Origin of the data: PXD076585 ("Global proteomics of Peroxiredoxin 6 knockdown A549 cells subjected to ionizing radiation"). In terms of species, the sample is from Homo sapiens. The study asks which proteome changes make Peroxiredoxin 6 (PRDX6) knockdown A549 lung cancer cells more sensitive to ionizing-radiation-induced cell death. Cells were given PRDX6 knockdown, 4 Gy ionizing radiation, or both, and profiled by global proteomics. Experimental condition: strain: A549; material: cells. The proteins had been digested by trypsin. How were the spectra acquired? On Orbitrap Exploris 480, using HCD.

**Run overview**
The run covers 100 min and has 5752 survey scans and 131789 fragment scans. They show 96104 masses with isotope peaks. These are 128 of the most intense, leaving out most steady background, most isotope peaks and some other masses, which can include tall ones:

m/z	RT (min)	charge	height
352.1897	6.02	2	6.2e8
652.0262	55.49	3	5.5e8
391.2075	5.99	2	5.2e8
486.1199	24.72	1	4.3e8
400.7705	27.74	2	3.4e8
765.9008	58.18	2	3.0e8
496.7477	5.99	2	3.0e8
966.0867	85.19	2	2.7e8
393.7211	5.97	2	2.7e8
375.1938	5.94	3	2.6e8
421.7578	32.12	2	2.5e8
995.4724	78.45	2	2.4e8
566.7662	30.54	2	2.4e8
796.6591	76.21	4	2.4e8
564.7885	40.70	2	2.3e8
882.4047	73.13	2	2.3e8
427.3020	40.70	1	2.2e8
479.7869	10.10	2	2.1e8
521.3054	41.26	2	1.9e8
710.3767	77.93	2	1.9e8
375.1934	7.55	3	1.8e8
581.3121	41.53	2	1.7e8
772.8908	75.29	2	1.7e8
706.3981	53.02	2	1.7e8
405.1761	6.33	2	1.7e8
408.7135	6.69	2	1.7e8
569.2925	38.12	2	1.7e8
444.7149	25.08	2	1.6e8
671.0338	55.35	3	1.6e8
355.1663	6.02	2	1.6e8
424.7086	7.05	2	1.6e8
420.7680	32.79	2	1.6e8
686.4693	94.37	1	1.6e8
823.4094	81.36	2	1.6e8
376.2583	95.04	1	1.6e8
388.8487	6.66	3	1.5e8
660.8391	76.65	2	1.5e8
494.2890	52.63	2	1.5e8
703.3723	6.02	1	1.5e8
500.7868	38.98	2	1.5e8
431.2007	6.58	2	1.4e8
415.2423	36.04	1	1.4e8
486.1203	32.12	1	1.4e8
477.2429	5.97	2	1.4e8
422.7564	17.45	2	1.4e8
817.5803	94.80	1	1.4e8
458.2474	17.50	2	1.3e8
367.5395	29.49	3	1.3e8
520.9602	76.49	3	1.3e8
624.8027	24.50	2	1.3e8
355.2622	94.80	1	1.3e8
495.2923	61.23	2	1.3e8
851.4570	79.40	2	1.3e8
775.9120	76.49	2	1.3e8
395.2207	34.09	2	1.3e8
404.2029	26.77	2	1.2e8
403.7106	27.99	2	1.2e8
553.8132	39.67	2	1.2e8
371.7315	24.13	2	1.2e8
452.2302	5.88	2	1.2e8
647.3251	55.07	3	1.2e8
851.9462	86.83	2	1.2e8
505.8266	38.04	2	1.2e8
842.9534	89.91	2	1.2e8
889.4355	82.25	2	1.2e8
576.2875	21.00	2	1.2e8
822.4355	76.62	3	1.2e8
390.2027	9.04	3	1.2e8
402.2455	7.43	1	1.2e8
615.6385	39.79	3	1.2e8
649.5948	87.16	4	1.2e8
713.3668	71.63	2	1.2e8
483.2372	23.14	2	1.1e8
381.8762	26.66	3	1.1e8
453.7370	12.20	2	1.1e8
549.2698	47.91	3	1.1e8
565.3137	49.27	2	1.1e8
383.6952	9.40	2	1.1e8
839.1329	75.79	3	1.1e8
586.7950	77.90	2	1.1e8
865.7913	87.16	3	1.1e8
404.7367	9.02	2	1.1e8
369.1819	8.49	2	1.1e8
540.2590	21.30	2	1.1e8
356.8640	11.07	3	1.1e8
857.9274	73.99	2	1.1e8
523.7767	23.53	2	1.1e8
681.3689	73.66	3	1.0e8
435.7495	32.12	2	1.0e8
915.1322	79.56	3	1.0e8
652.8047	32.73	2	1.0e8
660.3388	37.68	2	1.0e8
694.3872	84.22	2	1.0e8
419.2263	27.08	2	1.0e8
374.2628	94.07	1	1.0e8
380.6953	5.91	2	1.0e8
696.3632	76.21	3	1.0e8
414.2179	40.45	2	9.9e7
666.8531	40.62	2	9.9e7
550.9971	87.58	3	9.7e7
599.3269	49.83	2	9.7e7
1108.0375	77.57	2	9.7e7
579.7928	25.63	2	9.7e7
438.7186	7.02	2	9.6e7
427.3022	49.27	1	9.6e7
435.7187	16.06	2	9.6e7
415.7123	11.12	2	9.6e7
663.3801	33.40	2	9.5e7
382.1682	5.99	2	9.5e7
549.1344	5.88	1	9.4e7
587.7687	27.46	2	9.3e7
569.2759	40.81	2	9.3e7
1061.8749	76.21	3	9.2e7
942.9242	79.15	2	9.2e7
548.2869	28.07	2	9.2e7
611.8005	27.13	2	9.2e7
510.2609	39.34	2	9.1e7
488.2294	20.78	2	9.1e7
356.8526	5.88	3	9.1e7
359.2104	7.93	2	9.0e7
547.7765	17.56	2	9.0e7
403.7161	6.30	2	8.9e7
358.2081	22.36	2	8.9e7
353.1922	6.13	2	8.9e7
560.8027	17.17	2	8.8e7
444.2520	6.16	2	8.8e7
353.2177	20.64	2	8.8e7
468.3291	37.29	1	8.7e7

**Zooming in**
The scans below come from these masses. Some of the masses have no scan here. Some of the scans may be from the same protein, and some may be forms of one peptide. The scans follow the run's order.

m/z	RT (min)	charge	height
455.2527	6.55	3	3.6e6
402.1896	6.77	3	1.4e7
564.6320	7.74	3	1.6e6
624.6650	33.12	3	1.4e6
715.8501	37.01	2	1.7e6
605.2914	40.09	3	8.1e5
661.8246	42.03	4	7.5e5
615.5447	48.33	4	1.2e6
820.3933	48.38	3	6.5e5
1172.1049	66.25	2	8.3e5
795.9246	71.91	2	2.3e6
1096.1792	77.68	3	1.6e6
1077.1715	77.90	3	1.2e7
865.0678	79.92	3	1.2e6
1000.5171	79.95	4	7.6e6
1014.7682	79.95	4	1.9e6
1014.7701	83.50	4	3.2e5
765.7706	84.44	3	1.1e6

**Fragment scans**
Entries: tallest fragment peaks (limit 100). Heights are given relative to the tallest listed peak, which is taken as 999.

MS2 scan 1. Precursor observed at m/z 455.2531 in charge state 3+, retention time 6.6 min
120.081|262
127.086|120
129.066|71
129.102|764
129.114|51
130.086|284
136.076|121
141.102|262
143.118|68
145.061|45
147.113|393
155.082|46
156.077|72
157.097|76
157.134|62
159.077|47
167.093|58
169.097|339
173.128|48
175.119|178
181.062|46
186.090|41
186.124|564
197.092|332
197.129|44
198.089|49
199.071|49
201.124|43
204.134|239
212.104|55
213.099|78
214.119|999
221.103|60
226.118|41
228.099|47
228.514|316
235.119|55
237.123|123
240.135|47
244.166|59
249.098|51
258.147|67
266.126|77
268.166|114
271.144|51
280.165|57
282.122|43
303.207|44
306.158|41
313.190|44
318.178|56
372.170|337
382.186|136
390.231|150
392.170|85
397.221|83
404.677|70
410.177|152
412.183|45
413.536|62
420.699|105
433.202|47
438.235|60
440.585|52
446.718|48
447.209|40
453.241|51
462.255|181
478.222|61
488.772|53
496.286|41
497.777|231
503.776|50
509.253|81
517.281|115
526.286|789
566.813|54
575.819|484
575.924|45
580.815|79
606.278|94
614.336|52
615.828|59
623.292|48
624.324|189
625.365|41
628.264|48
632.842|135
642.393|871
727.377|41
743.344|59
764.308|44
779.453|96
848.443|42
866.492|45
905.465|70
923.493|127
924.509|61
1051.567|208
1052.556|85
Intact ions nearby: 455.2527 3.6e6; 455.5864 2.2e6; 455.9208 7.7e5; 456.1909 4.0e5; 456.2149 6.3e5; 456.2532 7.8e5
Peak assignments: none made
First choice: no reliable match

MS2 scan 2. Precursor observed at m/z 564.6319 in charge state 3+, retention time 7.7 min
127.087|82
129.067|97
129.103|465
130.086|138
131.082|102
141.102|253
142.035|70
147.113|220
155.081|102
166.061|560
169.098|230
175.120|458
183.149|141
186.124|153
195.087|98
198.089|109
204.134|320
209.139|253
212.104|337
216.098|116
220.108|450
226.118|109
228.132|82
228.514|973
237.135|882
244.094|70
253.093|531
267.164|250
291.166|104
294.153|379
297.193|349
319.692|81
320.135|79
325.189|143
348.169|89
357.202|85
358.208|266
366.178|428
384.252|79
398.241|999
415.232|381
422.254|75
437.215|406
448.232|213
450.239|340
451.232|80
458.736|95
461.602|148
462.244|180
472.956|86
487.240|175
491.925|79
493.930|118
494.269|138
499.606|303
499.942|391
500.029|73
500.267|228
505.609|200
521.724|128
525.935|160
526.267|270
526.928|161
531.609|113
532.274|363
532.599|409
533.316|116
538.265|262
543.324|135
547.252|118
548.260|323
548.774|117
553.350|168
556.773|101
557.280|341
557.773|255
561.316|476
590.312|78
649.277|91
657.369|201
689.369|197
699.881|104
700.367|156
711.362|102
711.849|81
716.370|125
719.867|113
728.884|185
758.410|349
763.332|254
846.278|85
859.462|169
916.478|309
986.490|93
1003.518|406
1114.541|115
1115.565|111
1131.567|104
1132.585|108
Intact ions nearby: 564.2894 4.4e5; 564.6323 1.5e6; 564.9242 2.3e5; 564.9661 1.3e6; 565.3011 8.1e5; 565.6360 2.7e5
Peak assignments:
147.113	y1 +K
131.082	y2²⁺ +N
358.208	y3 +P
543.324	y4 +K[Carbamidomethyl]
657.369	y5 +N
758.410	y6 +T
859.462	y7 +T
916.478	y8 +G
1003.518	y9 +S
1131.567	y10 +Q
699.881	y13²⁺ +PGI
531.609	y15³⁺ +HG
237.135	b2 +VH
294.153	b3 +G
448.232	b5 +PG
561.316	b6 +I
689.369	b7 +Q
716.370	b14²⁺
129.103	y1-H2O
130.086	y1-NH3
450.239	y8-NH3²⁺
986.490	y9-NH3
1114.541	y10-NH3
557.280	y10-H2O²⁺
557.773	y10-NH3²⁺
719.867	y14-NH3²⁺
458.736	b10-H2O²⁺
209.139	a2
533.316	a6
212.104	int. GPG
325.189	int. GPGI
First choice: VHGPGIQSGTTNK[Carbamidomethyl]PNK
ID confidence: 70%
Runners-up: something else (confidence 30%)
Source protein: Filamin-A (FLNA, P21333), if the peptide is right

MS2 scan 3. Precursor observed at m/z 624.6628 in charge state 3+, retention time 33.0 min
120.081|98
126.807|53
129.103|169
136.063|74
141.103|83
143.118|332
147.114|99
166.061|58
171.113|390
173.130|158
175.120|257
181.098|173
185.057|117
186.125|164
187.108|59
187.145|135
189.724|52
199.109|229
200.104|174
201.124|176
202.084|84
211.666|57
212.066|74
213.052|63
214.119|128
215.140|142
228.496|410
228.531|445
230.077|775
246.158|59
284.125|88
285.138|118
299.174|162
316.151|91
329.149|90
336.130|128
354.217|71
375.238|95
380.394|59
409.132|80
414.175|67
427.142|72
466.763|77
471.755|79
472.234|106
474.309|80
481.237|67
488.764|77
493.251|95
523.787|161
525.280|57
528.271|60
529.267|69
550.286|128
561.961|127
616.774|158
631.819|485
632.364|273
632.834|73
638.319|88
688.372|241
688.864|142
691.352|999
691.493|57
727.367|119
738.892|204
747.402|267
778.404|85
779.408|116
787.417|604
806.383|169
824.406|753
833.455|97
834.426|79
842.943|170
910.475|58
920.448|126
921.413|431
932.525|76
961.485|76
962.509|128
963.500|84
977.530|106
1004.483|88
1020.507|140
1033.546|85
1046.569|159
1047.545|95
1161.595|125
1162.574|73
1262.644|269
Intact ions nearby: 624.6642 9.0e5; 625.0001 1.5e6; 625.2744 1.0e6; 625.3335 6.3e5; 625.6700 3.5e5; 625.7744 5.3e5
Peak assignments:
175.120	y1 +R
375.238	y3 +TV
474.309	y4 +V
747.402	y7 +DGT
932.525	y8 +K[Carbamidomethyl]
466.763	y8²⁺
1046.569	y9 +N
523.787	y9²⁺
1161.595	y10 +D
1262.644	y11 +T
631.819	y11²⁺
688.372	y12²⁺ +I
738.892	y13²⁺ +T
787.417	y14²⁺ +P
525.280	y14³⁺
171.113	b2 +VA
299.174	b3 +Q
778.404	y14-H2O²⁺
842.943	y15-NH3²⁺
143.118	a2
528.271	int. PTITD
First choice: VAQPTITDNK[Carbamidomethyl]DGTVTVR
ID confidence: 75%
Runners-up: something else (confidence 25%)
Source protein: Filamin-A (FLNA, P21333), if the peptide is right

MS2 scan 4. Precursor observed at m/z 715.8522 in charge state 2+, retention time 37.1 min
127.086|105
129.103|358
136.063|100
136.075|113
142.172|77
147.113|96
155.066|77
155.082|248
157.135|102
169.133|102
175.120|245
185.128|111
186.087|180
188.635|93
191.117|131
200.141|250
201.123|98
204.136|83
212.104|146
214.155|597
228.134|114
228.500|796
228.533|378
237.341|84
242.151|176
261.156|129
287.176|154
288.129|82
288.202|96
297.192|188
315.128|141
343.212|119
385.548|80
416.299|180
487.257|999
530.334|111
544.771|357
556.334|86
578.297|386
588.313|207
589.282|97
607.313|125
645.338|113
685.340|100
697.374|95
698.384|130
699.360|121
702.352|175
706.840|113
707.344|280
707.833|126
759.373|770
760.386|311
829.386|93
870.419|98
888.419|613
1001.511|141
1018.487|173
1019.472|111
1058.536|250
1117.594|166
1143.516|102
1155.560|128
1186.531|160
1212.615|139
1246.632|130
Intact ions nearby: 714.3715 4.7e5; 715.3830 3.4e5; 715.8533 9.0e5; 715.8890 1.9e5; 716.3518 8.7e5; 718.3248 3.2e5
Peak assignments:
175.120	y1 +R
343.212	y3 +PA
487.257	y5 +GS
645.338	y7 +SA
702.352	y8 +G
759.373	y9 +G
888.419	y10 +Q[Deamidated]
1001.511	y11 +L
1058.536	y12 +G
1155.560	y13 +P
578.297	y13²⁺
1212.615	y14 +G
685.340	y8-NH3
870.419	y10-H2O
191.117	a2
706.840	precursor-H2O²⁺
707.344	precursor-NH3²⁺
212.104	int. GPG
First choice: AFGPGLQ[Deamidated]GGSAGSPAR
ID confidence: 99%
Source protein: Filamin-A (FLNA, P21333)

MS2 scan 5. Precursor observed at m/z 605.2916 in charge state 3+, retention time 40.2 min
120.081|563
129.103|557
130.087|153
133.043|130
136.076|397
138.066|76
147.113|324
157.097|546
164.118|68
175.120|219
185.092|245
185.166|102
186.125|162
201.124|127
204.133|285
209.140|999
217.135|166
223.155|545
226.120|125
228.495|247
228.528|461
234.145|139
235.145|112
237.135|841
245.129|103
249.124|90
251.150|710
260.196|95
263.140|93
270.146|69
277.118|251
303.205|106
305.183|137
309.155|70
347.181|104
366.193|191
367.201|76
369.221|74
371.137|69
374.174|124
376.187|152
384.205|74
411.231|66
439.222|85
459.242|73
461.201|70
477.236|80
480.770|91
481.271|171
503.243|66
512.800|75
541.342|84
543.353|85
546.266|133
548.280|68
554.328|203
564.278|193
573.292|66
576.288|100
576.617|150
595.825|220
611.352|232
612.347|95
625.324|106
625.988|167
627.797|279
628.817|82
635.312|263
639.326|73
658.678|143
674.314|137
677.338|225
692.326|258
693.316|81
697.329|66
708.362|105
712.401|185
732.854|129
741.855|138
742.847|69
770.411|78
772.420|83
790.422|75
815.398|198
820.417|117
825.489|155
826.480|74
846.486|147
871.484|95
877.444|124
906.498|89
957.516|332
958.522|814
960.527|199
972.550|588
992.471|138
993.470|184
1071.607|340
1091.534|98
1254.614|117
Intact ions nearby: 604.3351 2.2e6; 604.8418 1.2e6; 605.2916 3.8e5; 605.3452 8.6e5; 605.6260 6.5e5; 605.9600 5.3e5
Peak assignments:
147.113	y1 +K
234.145	y2 +S
305.183	y3 +A
477.236	y5 +GD
692.326	y7 +SQ
877.444	y8 +K[Carbamidomethyl]
439.222	y8²⁺
992.471	y9 +D
1091.534	y10 +V
546.266	y10²⁺
1254.614	y11 +Y
627.797	y11²⁺
677.338	y12²⁺ +V
741.855	y13²⁺ +E
815.398	y14²⁺ +F
185.092	b2 +SP
461.201	b4 +FE
129.103	y1-H2O
130.087	y1-NH3
674.314	y7-H2O
732.854	y13-H2O²⁺
157.097	a2
374.174	int. PFE
376.187	int. FEV
120.081	Imm-F
136.076	Imm-Y
First choice: SPFEVYVDK[Carbamidomethyl]SQGDASK
ID confidence: 85%
Runners-up: SPFEVYVD[Carbamidomethyl]KSQGDASK (confidence 5%)
Source protein: Filamin-A (FLNA, P21333)

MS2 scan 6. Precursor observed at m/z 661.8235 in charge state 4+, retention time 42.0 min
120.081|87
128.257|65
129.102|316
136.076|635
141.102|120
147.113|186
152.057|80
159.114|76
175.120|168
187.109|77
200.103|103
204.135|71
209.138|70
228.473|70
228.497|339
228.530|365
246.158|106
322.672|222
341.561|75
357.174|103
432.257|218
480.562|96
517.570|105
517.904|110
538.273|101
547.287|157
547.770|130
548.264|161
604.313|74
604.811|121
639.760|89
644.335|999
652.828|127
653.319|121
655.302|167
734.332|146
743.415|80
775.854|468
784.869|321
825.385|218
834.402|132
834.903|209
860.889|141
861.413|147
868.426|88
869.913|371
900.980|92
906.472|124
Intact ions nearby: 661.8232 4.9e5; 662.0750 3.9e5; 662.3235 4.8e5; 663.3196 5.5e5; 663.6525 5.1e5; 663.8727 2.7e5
Peak assignments:
175.120	y1 +R
432.257	y4 +VTG
547.287	y5 +D
644.335	y6 +P
322.672	y6²⁺
743.415	y7 +V
906.472	y8 +Y
734.332	b12²⁺
784.869	b13²⁺ +T
834.402	b14²⁺ +V
869.913	b15²⁺ +A
775.854	b13-H2O²⁺
825.385	b14-H2O²⁺
861.413	b15-NH3²⁺
136.076	Imm-Y
834.903	b14²⁺ M+1
First choice: KTHIQDNH[Carbamidomethyl]DGTYTVAYVPDVTGR
ID confidence: 10%
Runners-up: KTH[Carbamidomethyl]IQDNHDGTYTVAYVPDVTGR (confidence 10%); KTHIQDNHD[Carbamidomethyl]GTYTVAYVPDVTGR (confidence 5%); KTHIQD[Carbamidomethyl]NHDGTYTVAYVPDVTGR (confidence 5%); something else (confidence 70%)
Source protein: Filamin-A (FLNA, P21333), if the peptide is right

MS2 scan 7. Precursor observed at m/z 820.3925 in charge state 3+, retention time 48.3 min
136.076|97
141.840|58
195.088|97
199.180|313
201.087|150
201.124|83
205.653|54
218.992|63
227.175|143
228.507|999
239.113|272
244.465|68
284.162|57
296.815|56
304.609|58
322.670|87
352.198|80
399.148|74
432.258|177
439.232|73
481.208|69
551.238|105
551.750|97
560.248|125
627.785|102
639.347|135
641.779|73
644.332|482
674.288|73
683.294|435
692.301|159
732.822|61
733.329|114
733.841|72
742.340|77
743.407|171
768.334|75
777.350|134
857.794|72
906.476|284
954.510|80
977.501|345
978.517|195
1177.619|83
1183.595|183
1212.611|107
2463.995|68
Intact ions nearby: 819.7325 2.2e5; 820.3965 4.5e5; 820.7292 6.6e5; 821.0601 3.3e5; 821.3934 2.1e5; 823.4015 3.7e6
Peak assignments:
432.258	y4
644.332	y6 +PD
322.670	y6²⁺
743.407	y7 +V
906.476	y8 +Y
977.501	y9 +A
1177.619	y11 +TV
239.113	b2 +TH
352.198	b3 +I
481.208	b8²⁺
560.248	b10²⁺ +GT
641.779	b11²⁺ +Y
692.301	b12²⁺ +T
777.350	b14²⁺ +VA
551.238	b10-H2O²⁺
683.294	b12-H2O²⁺
732.822	b13-H2O²⁺
733.329	b13-NH3²⁺
768.334	b14-H2O²⁺
201.124	int. TV
136.076	Imm-Y
First choice: THIQDNHDGTYTVAYVPDVTGR
ID confidence: 99%
Source protein: Filamin-A (FLNA, P21333)

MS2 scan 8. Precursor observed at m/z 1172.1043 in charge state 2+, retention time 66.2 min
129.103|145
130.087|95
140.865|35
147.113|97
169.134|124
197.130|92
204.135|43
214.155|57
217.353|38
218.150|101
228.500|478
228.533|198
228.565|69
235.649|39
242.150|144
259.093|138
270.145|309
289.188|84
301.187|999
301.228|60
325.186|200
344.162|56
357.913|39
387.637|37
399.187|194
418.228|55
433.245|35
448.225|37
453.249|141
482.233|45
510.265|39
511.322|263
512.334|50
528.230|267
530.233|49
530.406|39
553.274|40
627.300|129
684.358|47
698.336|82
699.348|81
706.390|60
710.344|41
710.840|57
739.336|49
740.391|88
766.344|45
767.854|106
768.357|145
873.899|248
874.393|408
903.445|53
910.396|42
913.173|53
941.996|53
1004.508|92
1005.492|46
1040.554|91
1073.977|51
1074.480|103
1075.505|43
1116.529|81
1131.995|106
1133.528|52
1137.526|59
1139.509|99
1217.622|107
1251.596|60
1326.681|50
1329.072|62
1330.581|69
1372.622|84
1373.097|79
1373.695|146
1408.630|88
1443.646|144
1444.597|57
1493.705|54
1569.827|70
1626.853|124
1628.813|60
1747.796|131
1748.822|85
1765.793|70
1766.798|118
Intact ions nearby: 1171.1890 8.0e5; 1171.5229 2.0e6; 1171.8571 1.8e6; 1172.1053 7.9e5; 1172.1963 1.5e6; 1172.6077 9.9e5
Peak assignments: none made
First choice: not identified

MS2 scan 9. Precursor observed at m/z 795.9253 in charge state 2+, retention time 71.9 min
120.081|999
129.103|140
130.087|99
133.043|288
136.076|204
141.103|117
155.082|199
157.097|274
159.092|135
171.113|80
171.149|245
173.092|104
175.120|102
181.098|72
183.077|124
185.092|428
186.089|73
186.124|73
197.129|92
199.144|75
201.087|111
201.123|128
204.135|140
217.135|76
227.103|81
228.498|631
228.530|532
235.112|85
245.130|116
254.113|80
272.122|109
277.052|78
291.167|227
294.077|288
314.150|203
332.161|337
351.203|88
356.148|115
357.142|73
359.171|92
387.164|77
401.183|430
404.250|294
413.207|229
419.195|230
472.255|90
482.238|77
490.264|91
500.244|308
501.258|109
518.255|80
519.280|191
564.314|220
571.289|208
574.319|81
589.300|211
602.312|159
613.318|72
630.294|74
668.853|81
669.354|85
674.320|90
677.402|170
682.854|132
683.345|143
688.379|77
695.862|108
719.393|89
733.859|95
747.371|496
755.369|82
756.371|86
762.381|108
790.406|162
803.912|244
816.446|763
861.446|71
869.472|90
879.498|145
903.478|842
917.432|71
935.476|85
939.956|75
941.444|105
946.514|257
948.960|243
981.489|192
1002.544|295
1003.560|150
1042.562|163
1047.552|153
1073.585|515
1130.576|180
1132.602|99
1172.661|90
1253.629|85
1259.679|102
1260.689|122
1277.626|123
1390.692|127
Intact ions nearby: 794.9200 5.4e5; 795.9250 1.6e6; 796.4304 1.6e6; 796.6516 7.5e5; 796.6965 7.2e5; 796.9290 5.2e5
Peak assignments: none made
First choice: no peptide assigned

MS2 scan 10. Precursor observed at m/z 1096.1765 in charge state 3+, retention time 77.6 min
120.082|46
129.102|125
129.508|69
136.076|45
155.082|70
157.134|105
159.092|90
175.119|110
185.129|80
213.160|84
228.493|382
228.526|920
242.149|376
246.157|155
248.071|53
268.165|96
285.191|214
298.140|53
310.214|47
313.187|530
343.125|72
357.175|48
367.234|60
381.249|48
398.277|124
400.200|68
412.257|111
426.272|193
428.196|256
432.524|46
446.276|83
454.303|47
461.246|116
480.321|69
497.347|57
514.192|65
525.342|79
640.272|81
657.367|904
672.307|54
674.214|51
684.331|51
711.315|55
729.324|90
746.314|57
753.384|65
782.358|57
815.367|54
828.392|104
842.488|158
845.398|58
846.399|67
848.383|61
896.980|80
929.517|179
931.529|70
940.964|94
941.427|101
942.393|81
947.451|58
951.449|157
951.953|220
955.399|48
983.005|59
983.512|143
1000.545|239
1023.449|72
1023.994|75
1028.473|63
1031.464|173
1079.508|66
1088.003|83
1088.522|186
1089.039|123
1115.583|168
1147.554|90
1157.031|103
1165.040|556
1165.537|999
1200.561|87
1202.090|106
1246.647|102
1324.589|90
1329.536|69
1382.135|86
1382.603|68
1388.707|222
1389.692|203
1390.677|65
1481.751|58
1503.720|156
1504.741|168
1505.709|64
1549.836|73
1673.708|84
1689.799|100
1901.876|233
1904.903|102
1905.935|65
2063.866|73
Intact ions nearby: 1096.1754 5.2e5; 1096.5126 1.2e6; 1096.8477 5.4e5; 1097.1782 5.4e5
Peak assignments:
175.119	y1 +R
246.157	y2 +A
461.246	y4 +TN
657.367	y6 +PV
842.488	y7 +K[Carbamidomethyl]
929.517	y8 +S
1000.545	y9 +A
1115.583	y10 +D
1388.707	y12 +SW
1503.720	y13 +D
1689.799	y14 +W
845.398	y14²⁺
1901.876	y16 +PD
951.449	y16²⁺
1031.464	y17²⁺ +C[Carbamidomethyl]
1088.003	y18²⁺ +L
1165.040	y20²⁺ +PG
1200.561	y21²⁺ +A
185.129	b2 +AL
242.149	b3 +G
313.187	b4 +A
426.272	b5 +L
525.342	b6 +V
157.134	a2
285.191	a4
398.277	a5
497.347	a6
268.165	int. PGL
428.196	int. PGLC[Carbamidomethyl]
514.192	int. PDWD
640.272	int. PGLC[Carbamidomethyl]PD
159.092	Imm-W
951.953	y16²⁺ M+1
1165.537	y20²⁺ M+1
First choice: ALGALVDSC[Carbamidomethyl]APGLC[Carbamidomethyl]PDWDSWDASK[Carbamidomethyl]PVTNAR
ID confidence: 90%
Source protein: Filamin-A (FLNA, P21333)

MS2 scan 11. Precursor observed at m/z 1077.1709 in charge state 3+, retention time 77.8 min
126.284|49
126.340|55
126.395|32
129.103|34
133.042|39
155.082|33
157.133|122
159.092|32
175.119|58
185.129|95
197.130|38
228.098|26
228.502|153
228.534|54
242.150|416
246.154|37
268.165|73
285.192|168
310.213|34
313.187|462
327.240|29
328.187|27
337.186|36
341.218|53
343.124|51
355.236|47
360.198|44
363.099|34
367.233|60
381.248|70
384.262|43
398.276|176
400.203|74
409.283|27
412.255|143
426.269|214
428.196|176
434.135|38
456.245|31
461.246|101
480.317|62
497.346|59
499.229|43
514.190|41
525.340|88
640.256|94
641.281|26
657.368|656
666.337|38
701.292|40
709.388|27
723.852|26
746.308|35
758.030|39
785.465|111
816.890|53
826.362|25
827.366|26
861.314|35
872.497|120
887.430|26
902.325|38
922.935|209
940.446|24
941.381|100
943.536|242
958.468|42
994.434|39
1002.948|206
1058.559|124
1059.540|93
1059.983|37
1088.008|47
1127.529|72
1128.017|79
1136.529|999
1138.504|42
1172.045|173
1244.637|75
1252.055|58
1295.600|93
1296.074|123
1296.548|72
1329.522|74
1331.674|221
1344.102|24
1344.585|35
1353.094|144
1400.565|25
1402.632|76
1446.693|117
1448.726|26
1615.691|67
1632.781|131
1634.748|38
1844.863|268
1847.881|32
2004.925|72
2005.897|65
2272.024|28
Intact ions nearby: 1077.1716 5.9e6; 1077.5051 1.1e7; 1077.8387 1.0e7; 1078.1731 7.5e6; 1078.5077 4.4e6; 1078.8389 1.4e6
Against scan 10, this peptide measures about 57.02 Da lighter. Shared peaks include scan 10's b3, b4, b5, b6, y1, y2, y4 and y6. Shifted by that mass: scan 10's y7 to 785.465, y8 to 872.497, y9 to 943.536, y10 to 1058.559, y12 to 1331.674.
Peak assignments:
175.119	y1 +R
246.154	y2 +A
360.198	y3 +N
461.246	y4 +T
657.368	y6 +PV
785.465	y7 +K
872.497	y8 +S
943.536	y9 +A
1058.559	y10 +D
1244.637	y11 +W
1331.674	y12 +S
666.337	y12²⁺
1446.693	y13 +D
723.852	y13²⁺
1632.781	y14 +W
816.890	y14²⁺
1844.863	y16 +PD
922.935	y16²⁺
1002.948	y17²⁺ +C[Carbamidomethyl]
1088.008	y19²⁺ +GL
2272.024	y20 +P
1136.529	y20²⁺
1172.045	y21²⁺ +A
1252.055	y22²⁺ +C[Carbamidomethyl]
1353.094	y24²⁺ +DS
1402.632	y25²⁺ +V
185.129	b2 +AL
242.150	b3 +G
313.187	b4 +A
426.269	b5 +L
525.340	b6 +V
887.430	b9 +DSC[Carbamidomethyl]
958.468	b10 +A
994.434	y17-NH3²⁺
1127.529	y20-H2O²⁺
1128.017	y20-NH3²⁺
1344.102	y24-H2O²⁺
1344.585	y24-NH3²⁺
709.388	b8-H2O
940.446	b10-H2O
157.133	a2
285.192	a4
398.276	a5
497.346	a6
155.082	int. PG
197.130	int. PV
268.165	int. PGL
328.187	int. LVD
341.218	int. GALV
355.236	int. LGAL
363.099	int. DSC[Carbamidomethyl]
412.255	int. SKPV
428.196	int. PGLC[Carbamidomethyl]
434.135	int. DSC[Carbamidomethyl]A
514.190	int. PDWD
133.042	Imm-C(cam)
159.092	Imm-W
First choice: ALGALVDSC[Carbamidomethyl]APGLC[Carbamidomethyl]PDWDSWDASKPVTNAR
ID confidence: 99%
Source protein: Filamin-A (FLNA, P21333)

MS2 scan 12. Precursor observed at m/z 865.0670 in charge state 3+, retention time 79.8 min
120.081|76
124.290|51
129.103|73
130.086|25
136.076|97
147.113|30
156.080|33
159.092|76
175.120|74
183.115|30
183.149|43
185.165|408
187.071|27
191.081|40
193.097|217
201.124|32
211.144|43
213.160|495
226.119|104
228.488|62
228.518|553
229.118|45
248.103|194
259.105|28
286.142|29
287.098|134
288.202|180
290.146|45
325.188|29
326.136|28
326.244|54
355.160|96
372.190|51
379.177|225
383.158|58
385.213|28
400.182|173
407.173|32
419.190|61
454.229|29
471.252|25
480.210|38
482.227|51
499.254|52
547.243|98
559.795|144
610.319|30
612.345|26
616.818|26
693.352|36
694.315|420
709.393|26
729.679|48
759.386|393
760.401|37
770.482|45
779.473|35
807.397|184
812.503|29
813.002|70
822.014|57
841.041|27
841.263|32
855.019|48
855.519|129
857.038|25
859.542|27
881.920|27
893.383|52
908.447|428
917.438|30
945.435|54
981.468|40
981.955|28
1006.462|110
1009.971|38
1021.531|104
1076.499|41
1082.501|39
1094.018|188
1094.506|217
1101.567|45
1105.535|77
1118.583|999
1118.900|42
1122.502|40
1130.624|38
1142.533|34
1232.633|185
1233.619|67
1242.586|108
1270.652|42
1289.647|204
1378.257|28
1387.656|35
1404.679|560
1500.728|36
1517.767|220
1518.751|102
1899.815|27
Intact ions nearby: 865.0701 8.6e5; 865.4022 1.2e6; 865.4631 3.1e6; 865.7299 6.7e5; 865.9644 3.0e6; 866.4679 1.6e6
Peak assignments:
175.120	y1 +R
288.202	y2 +I
893.383	y7
1006.462	y8 +L
1105.535	y9 +V
1242.586	y10 +H
981.468	y17²⁺
1094.018	y19²⁺ +PQ
729.679	y19³⁺
407.173	b2 +[Carbamidomethyl]-YW
193.097	a1
379.177	a2
136.076	Imm-Y
159.092	Imm-W
First choice: [Carbamidomethyl]-YWPQEAGEYAVHVLC[Carbamidomethyl]NSEDIR
ID confidence: 40%
Runners-up: something else (confidence 60%)
Source protein: Filamin-A (FLNA, P21333), if the peptide is right

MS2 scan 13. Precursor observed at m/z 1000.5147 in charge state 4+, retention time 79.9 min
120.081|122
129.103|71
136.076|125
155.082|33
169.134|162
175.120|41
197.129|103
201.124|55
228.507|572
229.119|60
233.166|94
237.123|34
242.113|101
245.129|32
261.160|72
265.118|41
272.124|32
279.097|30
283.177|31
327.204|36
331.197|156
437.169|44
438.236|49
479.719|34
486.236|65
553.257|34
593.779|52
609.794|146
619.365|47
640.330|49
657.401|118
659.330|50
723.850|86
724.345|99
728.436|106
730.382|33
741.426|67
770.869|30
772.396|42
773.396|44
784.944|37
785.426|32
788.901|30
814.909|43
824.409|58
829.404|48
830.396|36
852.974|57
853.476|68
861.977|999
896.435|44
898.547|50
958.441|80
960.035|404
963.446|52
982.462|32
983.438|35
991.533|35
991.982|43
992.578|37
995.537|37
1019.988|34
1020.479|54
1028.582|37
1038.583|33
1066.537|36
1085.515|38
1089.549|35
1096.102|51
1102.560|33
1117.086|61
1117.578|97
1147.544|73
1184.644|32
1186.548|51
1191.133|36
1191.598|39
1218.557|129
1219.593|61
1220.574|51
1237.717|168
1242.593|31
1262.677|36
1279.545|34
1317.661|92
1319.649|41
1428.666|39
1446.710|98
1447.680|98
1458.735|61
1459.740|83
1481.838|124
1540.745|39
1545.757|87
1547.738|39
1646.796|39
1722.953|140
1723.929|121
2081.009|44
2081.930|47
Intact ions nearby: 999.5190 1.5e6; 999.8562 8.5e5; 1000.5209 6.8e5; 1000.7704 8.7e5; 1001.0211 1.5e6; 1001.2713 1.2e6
Peak assignments:
331.197	y3 +PSK
657.401	y6 +PTK
728.436	y7 +A
898.547	y9 +AV
1237.717	y12 +PLE
619.365	y12²⁺
1481.838	y14 +PF
741.426	y14²⁺
784.944	y15²⁺ +S
1722.953	y17 +PG
861.977	y17²⁺
960.035	y19²⁺ +PV
261.160	b2 +FL
772.396	b6
829.404	b7 +G
1089.549	b9 +PY
1218.557	b10 +E
609.794	b10²⁺
1317.661	b11 +V
659.330	b11²⁺
1446.710	b12 +E
723.850	b12²⁺
1545.757	b13 +V
773.396	b13²⁺
1646.796	b14 +T
2081.009	b18
129.103	y1-H2O
852.974	y17-H2O²⁺
853.476	y17-NH3²⁺
1428.666	b12-H2O
814.909	b14-H2O²⁺
896.435	b15-H2O²⁺
982.462	b17-H2O²⁺
233.166	a2
155.082	int. GP
169.134	int. VP-CO
197.129	int. VP
201.124	int. VT
229.119	int. EV
237.123	int. TY-CO
242.113	int. PGS
245.129	int. PF
265.118	int. TY
272.124	int. DGV
279.097	int. YD
327.204	int. PTK
437.169	int. TYDG
438.236	int. PVPGS
486.236	int. PGSPF
120.081	Imm-F
136.076	Imm-Y
724.345	b12²⁺ M+1
First choice: FLPREEGPYEVEVTYDGVPVPGSPFPLEAVAPTKPSK
ID confidence: 99%
Source protein: Filamin-A (FLNA, P21333)

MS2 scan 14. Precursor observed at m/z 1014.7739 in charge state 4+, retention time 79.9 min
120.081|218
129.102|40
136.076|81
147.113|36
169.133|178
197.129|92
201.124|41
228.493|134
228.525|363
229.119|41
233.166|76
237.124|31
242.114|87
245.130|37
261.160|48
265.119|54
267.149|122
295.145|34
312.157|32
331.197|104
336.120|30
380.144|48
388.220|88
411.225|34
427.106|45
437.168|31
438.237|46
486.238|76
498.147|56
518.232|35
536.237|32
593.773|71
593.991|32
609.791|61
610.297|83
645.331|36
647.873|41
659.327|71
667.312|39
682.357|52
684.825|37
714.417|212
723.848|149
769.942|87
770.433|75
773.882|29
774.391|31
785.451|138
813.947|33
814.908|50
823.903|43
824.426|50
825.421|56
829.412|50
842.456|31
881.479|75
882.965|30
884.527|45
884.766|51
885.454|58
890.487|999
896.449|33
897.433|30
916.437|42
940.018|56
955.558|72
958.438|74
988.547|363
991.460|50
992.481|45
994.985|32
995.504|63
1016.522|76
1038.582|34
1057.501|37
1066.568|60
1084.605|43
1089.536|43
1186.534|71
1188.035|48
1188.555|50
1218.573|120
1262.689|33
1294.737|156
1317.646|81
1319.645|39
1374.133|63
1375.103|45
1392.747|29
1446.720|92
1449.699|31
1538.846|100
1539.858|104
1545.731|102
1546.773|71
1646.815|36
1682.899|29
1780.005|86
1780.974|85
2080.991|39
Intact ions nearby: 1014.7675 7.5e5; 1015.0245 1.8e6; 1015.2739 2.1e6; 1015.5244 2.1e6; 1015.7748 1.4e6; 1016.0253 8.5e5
Against scan 13, the neutral mass is about 57.04 Da heavier. Recurring here: that scan's b10, b10²⁺, b11, b11²⁺, b12²⁺, b14, b18 and y3. Moved by the same mass, divided by the ion's charge: scan 13's y12 to 1294.737, y12²⁺ to 647.873, y14 to 1538.846, y14²⁺ to 769.942, y17²⁺ to 890.487.
Peak assignments:
147.113	y1 +K
331.197	y3 +PS
714.417	y6 +PTK[Carbamidomethyl]
785.451	y7 +A
884.527	y8 +V
955.558	y9 +A
1084.605	y10 +E
1294.737	y12 +PL
647.873	y12²⁺
1538.846	y14 +PF
769.942	y14²⁺
1682.899	y16 +GS
890.487	y17²⁺ +P
593.991	y17³⁺
940.018	y18²⁺ +V
988.547	y19²⁺ +P
261.160	b2 +FL
829.412	b7
1089.536	b9 +PY
1218.573	b10 +E
609.791	b10²⁺
1317.646	b11 +V
659.327	b11²⁺
723.848	b12²⁺ +E
1646.815	b14 +VT
823.903	b14²⁺
991.460	b17²⁺ +YDG
2080.991	b18 +V
129.102	y1-H2O
881.479	y17-H2O²⁺
814.908	b14-H2O²⁺
233.166	a2
169.133	int. VP-CO
197.129	int. VP
201.124	int. VT
229.119	int. EV
237.124	int. TY-CO
242.114	int. PGS
245.130	int. PF
265.119	int. TY
336.120	int. YDG
380.144	int. TYD
411.225	int. PLEA
437.168	int. TYDG
438.237	int. PVPGS
486.238	int. PGSPF
120.081	Imm-F
136.076	Imm-Y
610.297	b10²⁺ M+1
1539.858	y14 M+1
First choice: FLPREEGPYEVEVTYDGVPVPGSPFPLEAVAPTK[Carbamidomethyl]PSK
ID confidence: 70%
Runners-up: something else (confidence 30%)
Source protein: Filamin-A (FLNA, P21333), if the peptide is right

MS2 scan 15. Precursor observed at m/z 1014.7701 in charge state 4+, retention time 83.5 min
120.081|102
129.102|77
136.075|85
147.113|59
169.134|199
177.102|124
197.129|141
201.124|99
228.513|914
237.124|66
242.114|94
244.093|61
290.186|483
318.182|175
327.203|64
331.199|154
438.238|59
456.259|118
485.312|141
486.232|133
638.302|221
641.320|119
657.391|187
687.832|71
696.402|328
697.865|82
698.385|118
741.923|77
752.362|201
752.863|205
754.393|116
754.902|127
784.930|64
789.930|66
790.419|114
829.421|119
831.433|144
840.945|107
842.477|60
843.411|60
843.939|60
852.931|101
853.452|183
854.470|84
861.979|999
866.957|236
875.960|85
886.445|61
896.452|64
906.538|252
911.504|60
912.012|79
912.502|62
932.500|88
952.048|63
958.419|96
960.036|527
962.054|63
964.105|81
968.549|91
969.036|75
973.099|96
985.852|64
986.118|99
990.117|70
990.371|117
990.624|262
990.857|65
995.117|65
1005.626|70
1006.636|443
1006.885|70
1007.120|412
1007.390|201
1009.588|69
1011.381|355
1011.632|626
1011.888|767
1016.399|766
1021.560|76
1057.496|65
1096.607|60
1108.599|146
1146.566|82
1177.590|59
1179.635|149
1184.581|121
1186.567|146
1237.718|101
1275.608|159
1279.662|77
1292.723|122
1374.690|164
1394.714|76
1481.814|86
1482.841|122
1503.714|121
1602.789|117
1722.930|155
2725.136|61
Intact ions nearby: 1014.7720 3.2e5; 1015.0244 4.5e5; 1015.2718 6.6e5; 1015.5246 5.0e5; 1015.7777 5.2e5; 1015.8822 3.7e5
Peak assignments:
147.113	y1 +K
331.199	y3 +PS
657.391	y6 +PTK
1237.718	y12
1481.814	y14 +PF
784.930	y15²⁺ +S
1722.930	y17 +PG
861.979	y17²⁺
911.504	y18²⁺ +V
960.036	y19²⁺ +P
1009.588	y20²⁺ +V
318.182	b2 +[Carbamidomethyl]-FL
829.421	b6
886.445	b7 +G
1146.566	b9 +PY
1275.608	b10 +E
638.302	b10²⁺
1374.690	b11 +V
687.832	b11²⁺
1503.714	b12 +E
752.362	b12²⁺
1602.789	b13 +V
129.102	y1-H2O
853.452	y17-NH3²⁺
843.411	b14-H2O²⁺
177.102	a1
290.186	a2
242.114	int. PGS
327.203	int. PTK
438.238	int. PVPGS
486.232	int. PGSPF
120.081	Imm-F
136.075	Imm-Y
752.863	b12²⁺ M+1
912.012	y18²⁺ M+1
First choice: [Carbamidomethyl]-FLPREEGPYEVEVTYDGVPVPGSPFPLEAVAPTKPSK
ID confidence: 25%
Runners-up: FLPRE[Carbamidomethyl]EGPYEVEVTYDGVPVPGSPFPLEAVAPTKPSK (confidence 10%); FLPREE[Carbamidomethyl]GPYEVEVTYDGVPVPGSPFPLEAVAPTKPSK (confidence 10%); something else (confidence 55%)
Source protein: Filamin-A (FLNA, P21333), if the peptide is right

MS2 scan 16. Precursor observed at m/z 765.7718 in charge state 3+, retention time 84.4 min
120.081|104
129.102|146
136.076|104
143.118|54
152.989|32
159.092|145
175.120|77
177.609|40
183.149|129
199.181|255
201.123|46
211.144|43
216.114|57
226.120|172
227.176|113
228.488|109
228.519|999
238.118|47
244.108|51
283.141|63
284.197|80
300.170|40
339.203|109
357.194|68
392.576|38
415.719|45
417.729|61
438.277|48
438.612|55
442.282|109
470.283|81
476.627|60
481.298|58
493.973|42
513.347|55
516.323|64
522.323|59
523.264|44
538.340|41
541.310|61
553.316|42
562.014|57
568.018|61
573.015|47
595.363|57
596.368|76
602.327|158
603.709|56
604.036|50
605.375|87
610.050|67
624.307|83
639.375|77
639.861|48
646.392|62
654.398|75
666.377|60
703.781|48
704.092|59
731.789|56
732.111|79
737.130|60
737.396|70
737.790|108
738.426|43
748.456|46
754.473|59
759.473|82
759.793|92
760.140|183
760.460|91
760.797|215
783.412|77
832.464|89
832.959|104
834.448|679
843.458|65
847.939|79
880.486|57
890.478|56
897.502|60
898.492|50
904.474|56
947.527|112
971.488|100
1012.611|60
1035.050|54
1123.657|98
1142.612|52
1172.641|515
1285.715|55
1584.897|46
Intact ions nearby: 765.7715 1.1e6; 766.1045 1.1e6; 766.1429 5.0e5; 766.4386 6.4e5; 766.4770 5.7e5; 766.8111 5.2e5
Peak assignments:
175.120	y1 +R
523.264	y4 +NFS
624.307	y5 +T
737.396	y6 +I
834.448	y7 +P
417.729	y7²⁺
947.527	y8 +L
1172.641	y10 +PQ
1285.715	y11 +L
1584.897	y13 +NK[Carbamidomethyl]
227.176	b2 +LL
284.197	b3 +G
470.283	b4 +W
1123.657	b9
666.377	b11-NH3²⁺
199.181	a2
442.282	a4
339.203	int. LPQ
357.194	int. LGW
541.310	int. IQNK[Carbamidomethyl]
120.081	Imm-F
159.092	Imm-W
First choice: LLGWIQNK[Carbamidomethyl]LPQLPITNFSR
ID confidence: 70%
Runners-up: something else (confidence 30%)
Source protein: Filamin-A (FLNA, P21333), if the peptide is right

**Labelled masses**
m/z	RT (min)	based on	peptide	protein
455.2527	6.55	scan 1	unknown	-
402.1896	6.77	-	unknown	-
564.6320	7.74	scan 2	VHGPGIQSGTTNK[Carbamidomethyl]PNK (uncertain)	FLNA, if the peptide is right
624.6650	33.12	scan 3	VAQPTITDNK[Carbamidomethyl]DGTVTVR (uncertain)	FLNA, if the peptide is right
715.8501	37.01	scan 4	AFGPGLQ[Deamidated]GGSAGSPAR	FLNA
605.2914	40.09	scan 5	SPFEVYVDK[Carbamidomethyl]SQGDASK (site uncertain)	FLNA
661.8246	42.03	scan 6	KTHIQDNH[Carbamidomethyl]DGTYTVAYVPDVTGR (only a guess)	FLNA, if the peptide is right
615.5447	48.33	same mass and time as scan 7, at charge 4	THIQDNHDGTYTVAYVPDVTGR	FLNA
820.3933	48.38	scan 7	THIQDNHDGTYTVAYVPDVTGR	FLNA
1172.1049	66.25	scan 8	unknown	-
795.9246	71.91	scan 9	unknown	-
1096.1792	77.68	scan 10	ALGALVDSC[Carbamidomethyl]APGLC[Carbamidomethyl]PDWDSWDASK[Carbamidomethyl]PVTNAR	FLNA
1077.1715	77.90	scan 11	ALGALVDSC[Carbamidomethyl]APGLC[Carbamidomethyl]PDWDSWDASKPVTNAR	FLNA
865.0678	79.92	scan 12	[Carbamidomethyl]-YWPQEAGEYAVHVLC[Carbamidomethyl]NSEDIR (only a guess)	FLNA, if the peptide is right
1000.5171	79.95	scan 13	FLPREEGPYEVEVTYDGVPVPGSPFPLEAVAPTKPSK	FLNA
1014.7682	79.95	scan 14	FLPREEGPYEVEVTYDGVPVPGSPFPLEAVAPTK[Carbamidomethyl]PSK (uncertain)	FLNA, if the peptide is right
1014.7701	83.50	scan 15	[Carbamidomethyl]-FLPREEGPYEVEVTYDGVPVPGSPFPLEAVAPTKPSK (only a guess)	FLNA, if the peptide is right
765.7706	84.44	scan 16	LLGWIQNK[Carbamidomethyl]LPQLPITNFSR (uncertain)	FLNA, if the peptide is right

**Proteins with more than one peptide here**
- Scans 4, 5, 7, 10, 11 and 13: 5 peptides of Filamin-A (FLNA, P21333). These scans cover residues 197-226, 368-383, 1033-1069, 1072-1087 and 1594-1615 of its 2647 residues. Scans 2, 3, 6, 12, 14, 15 and 16 may belong here too.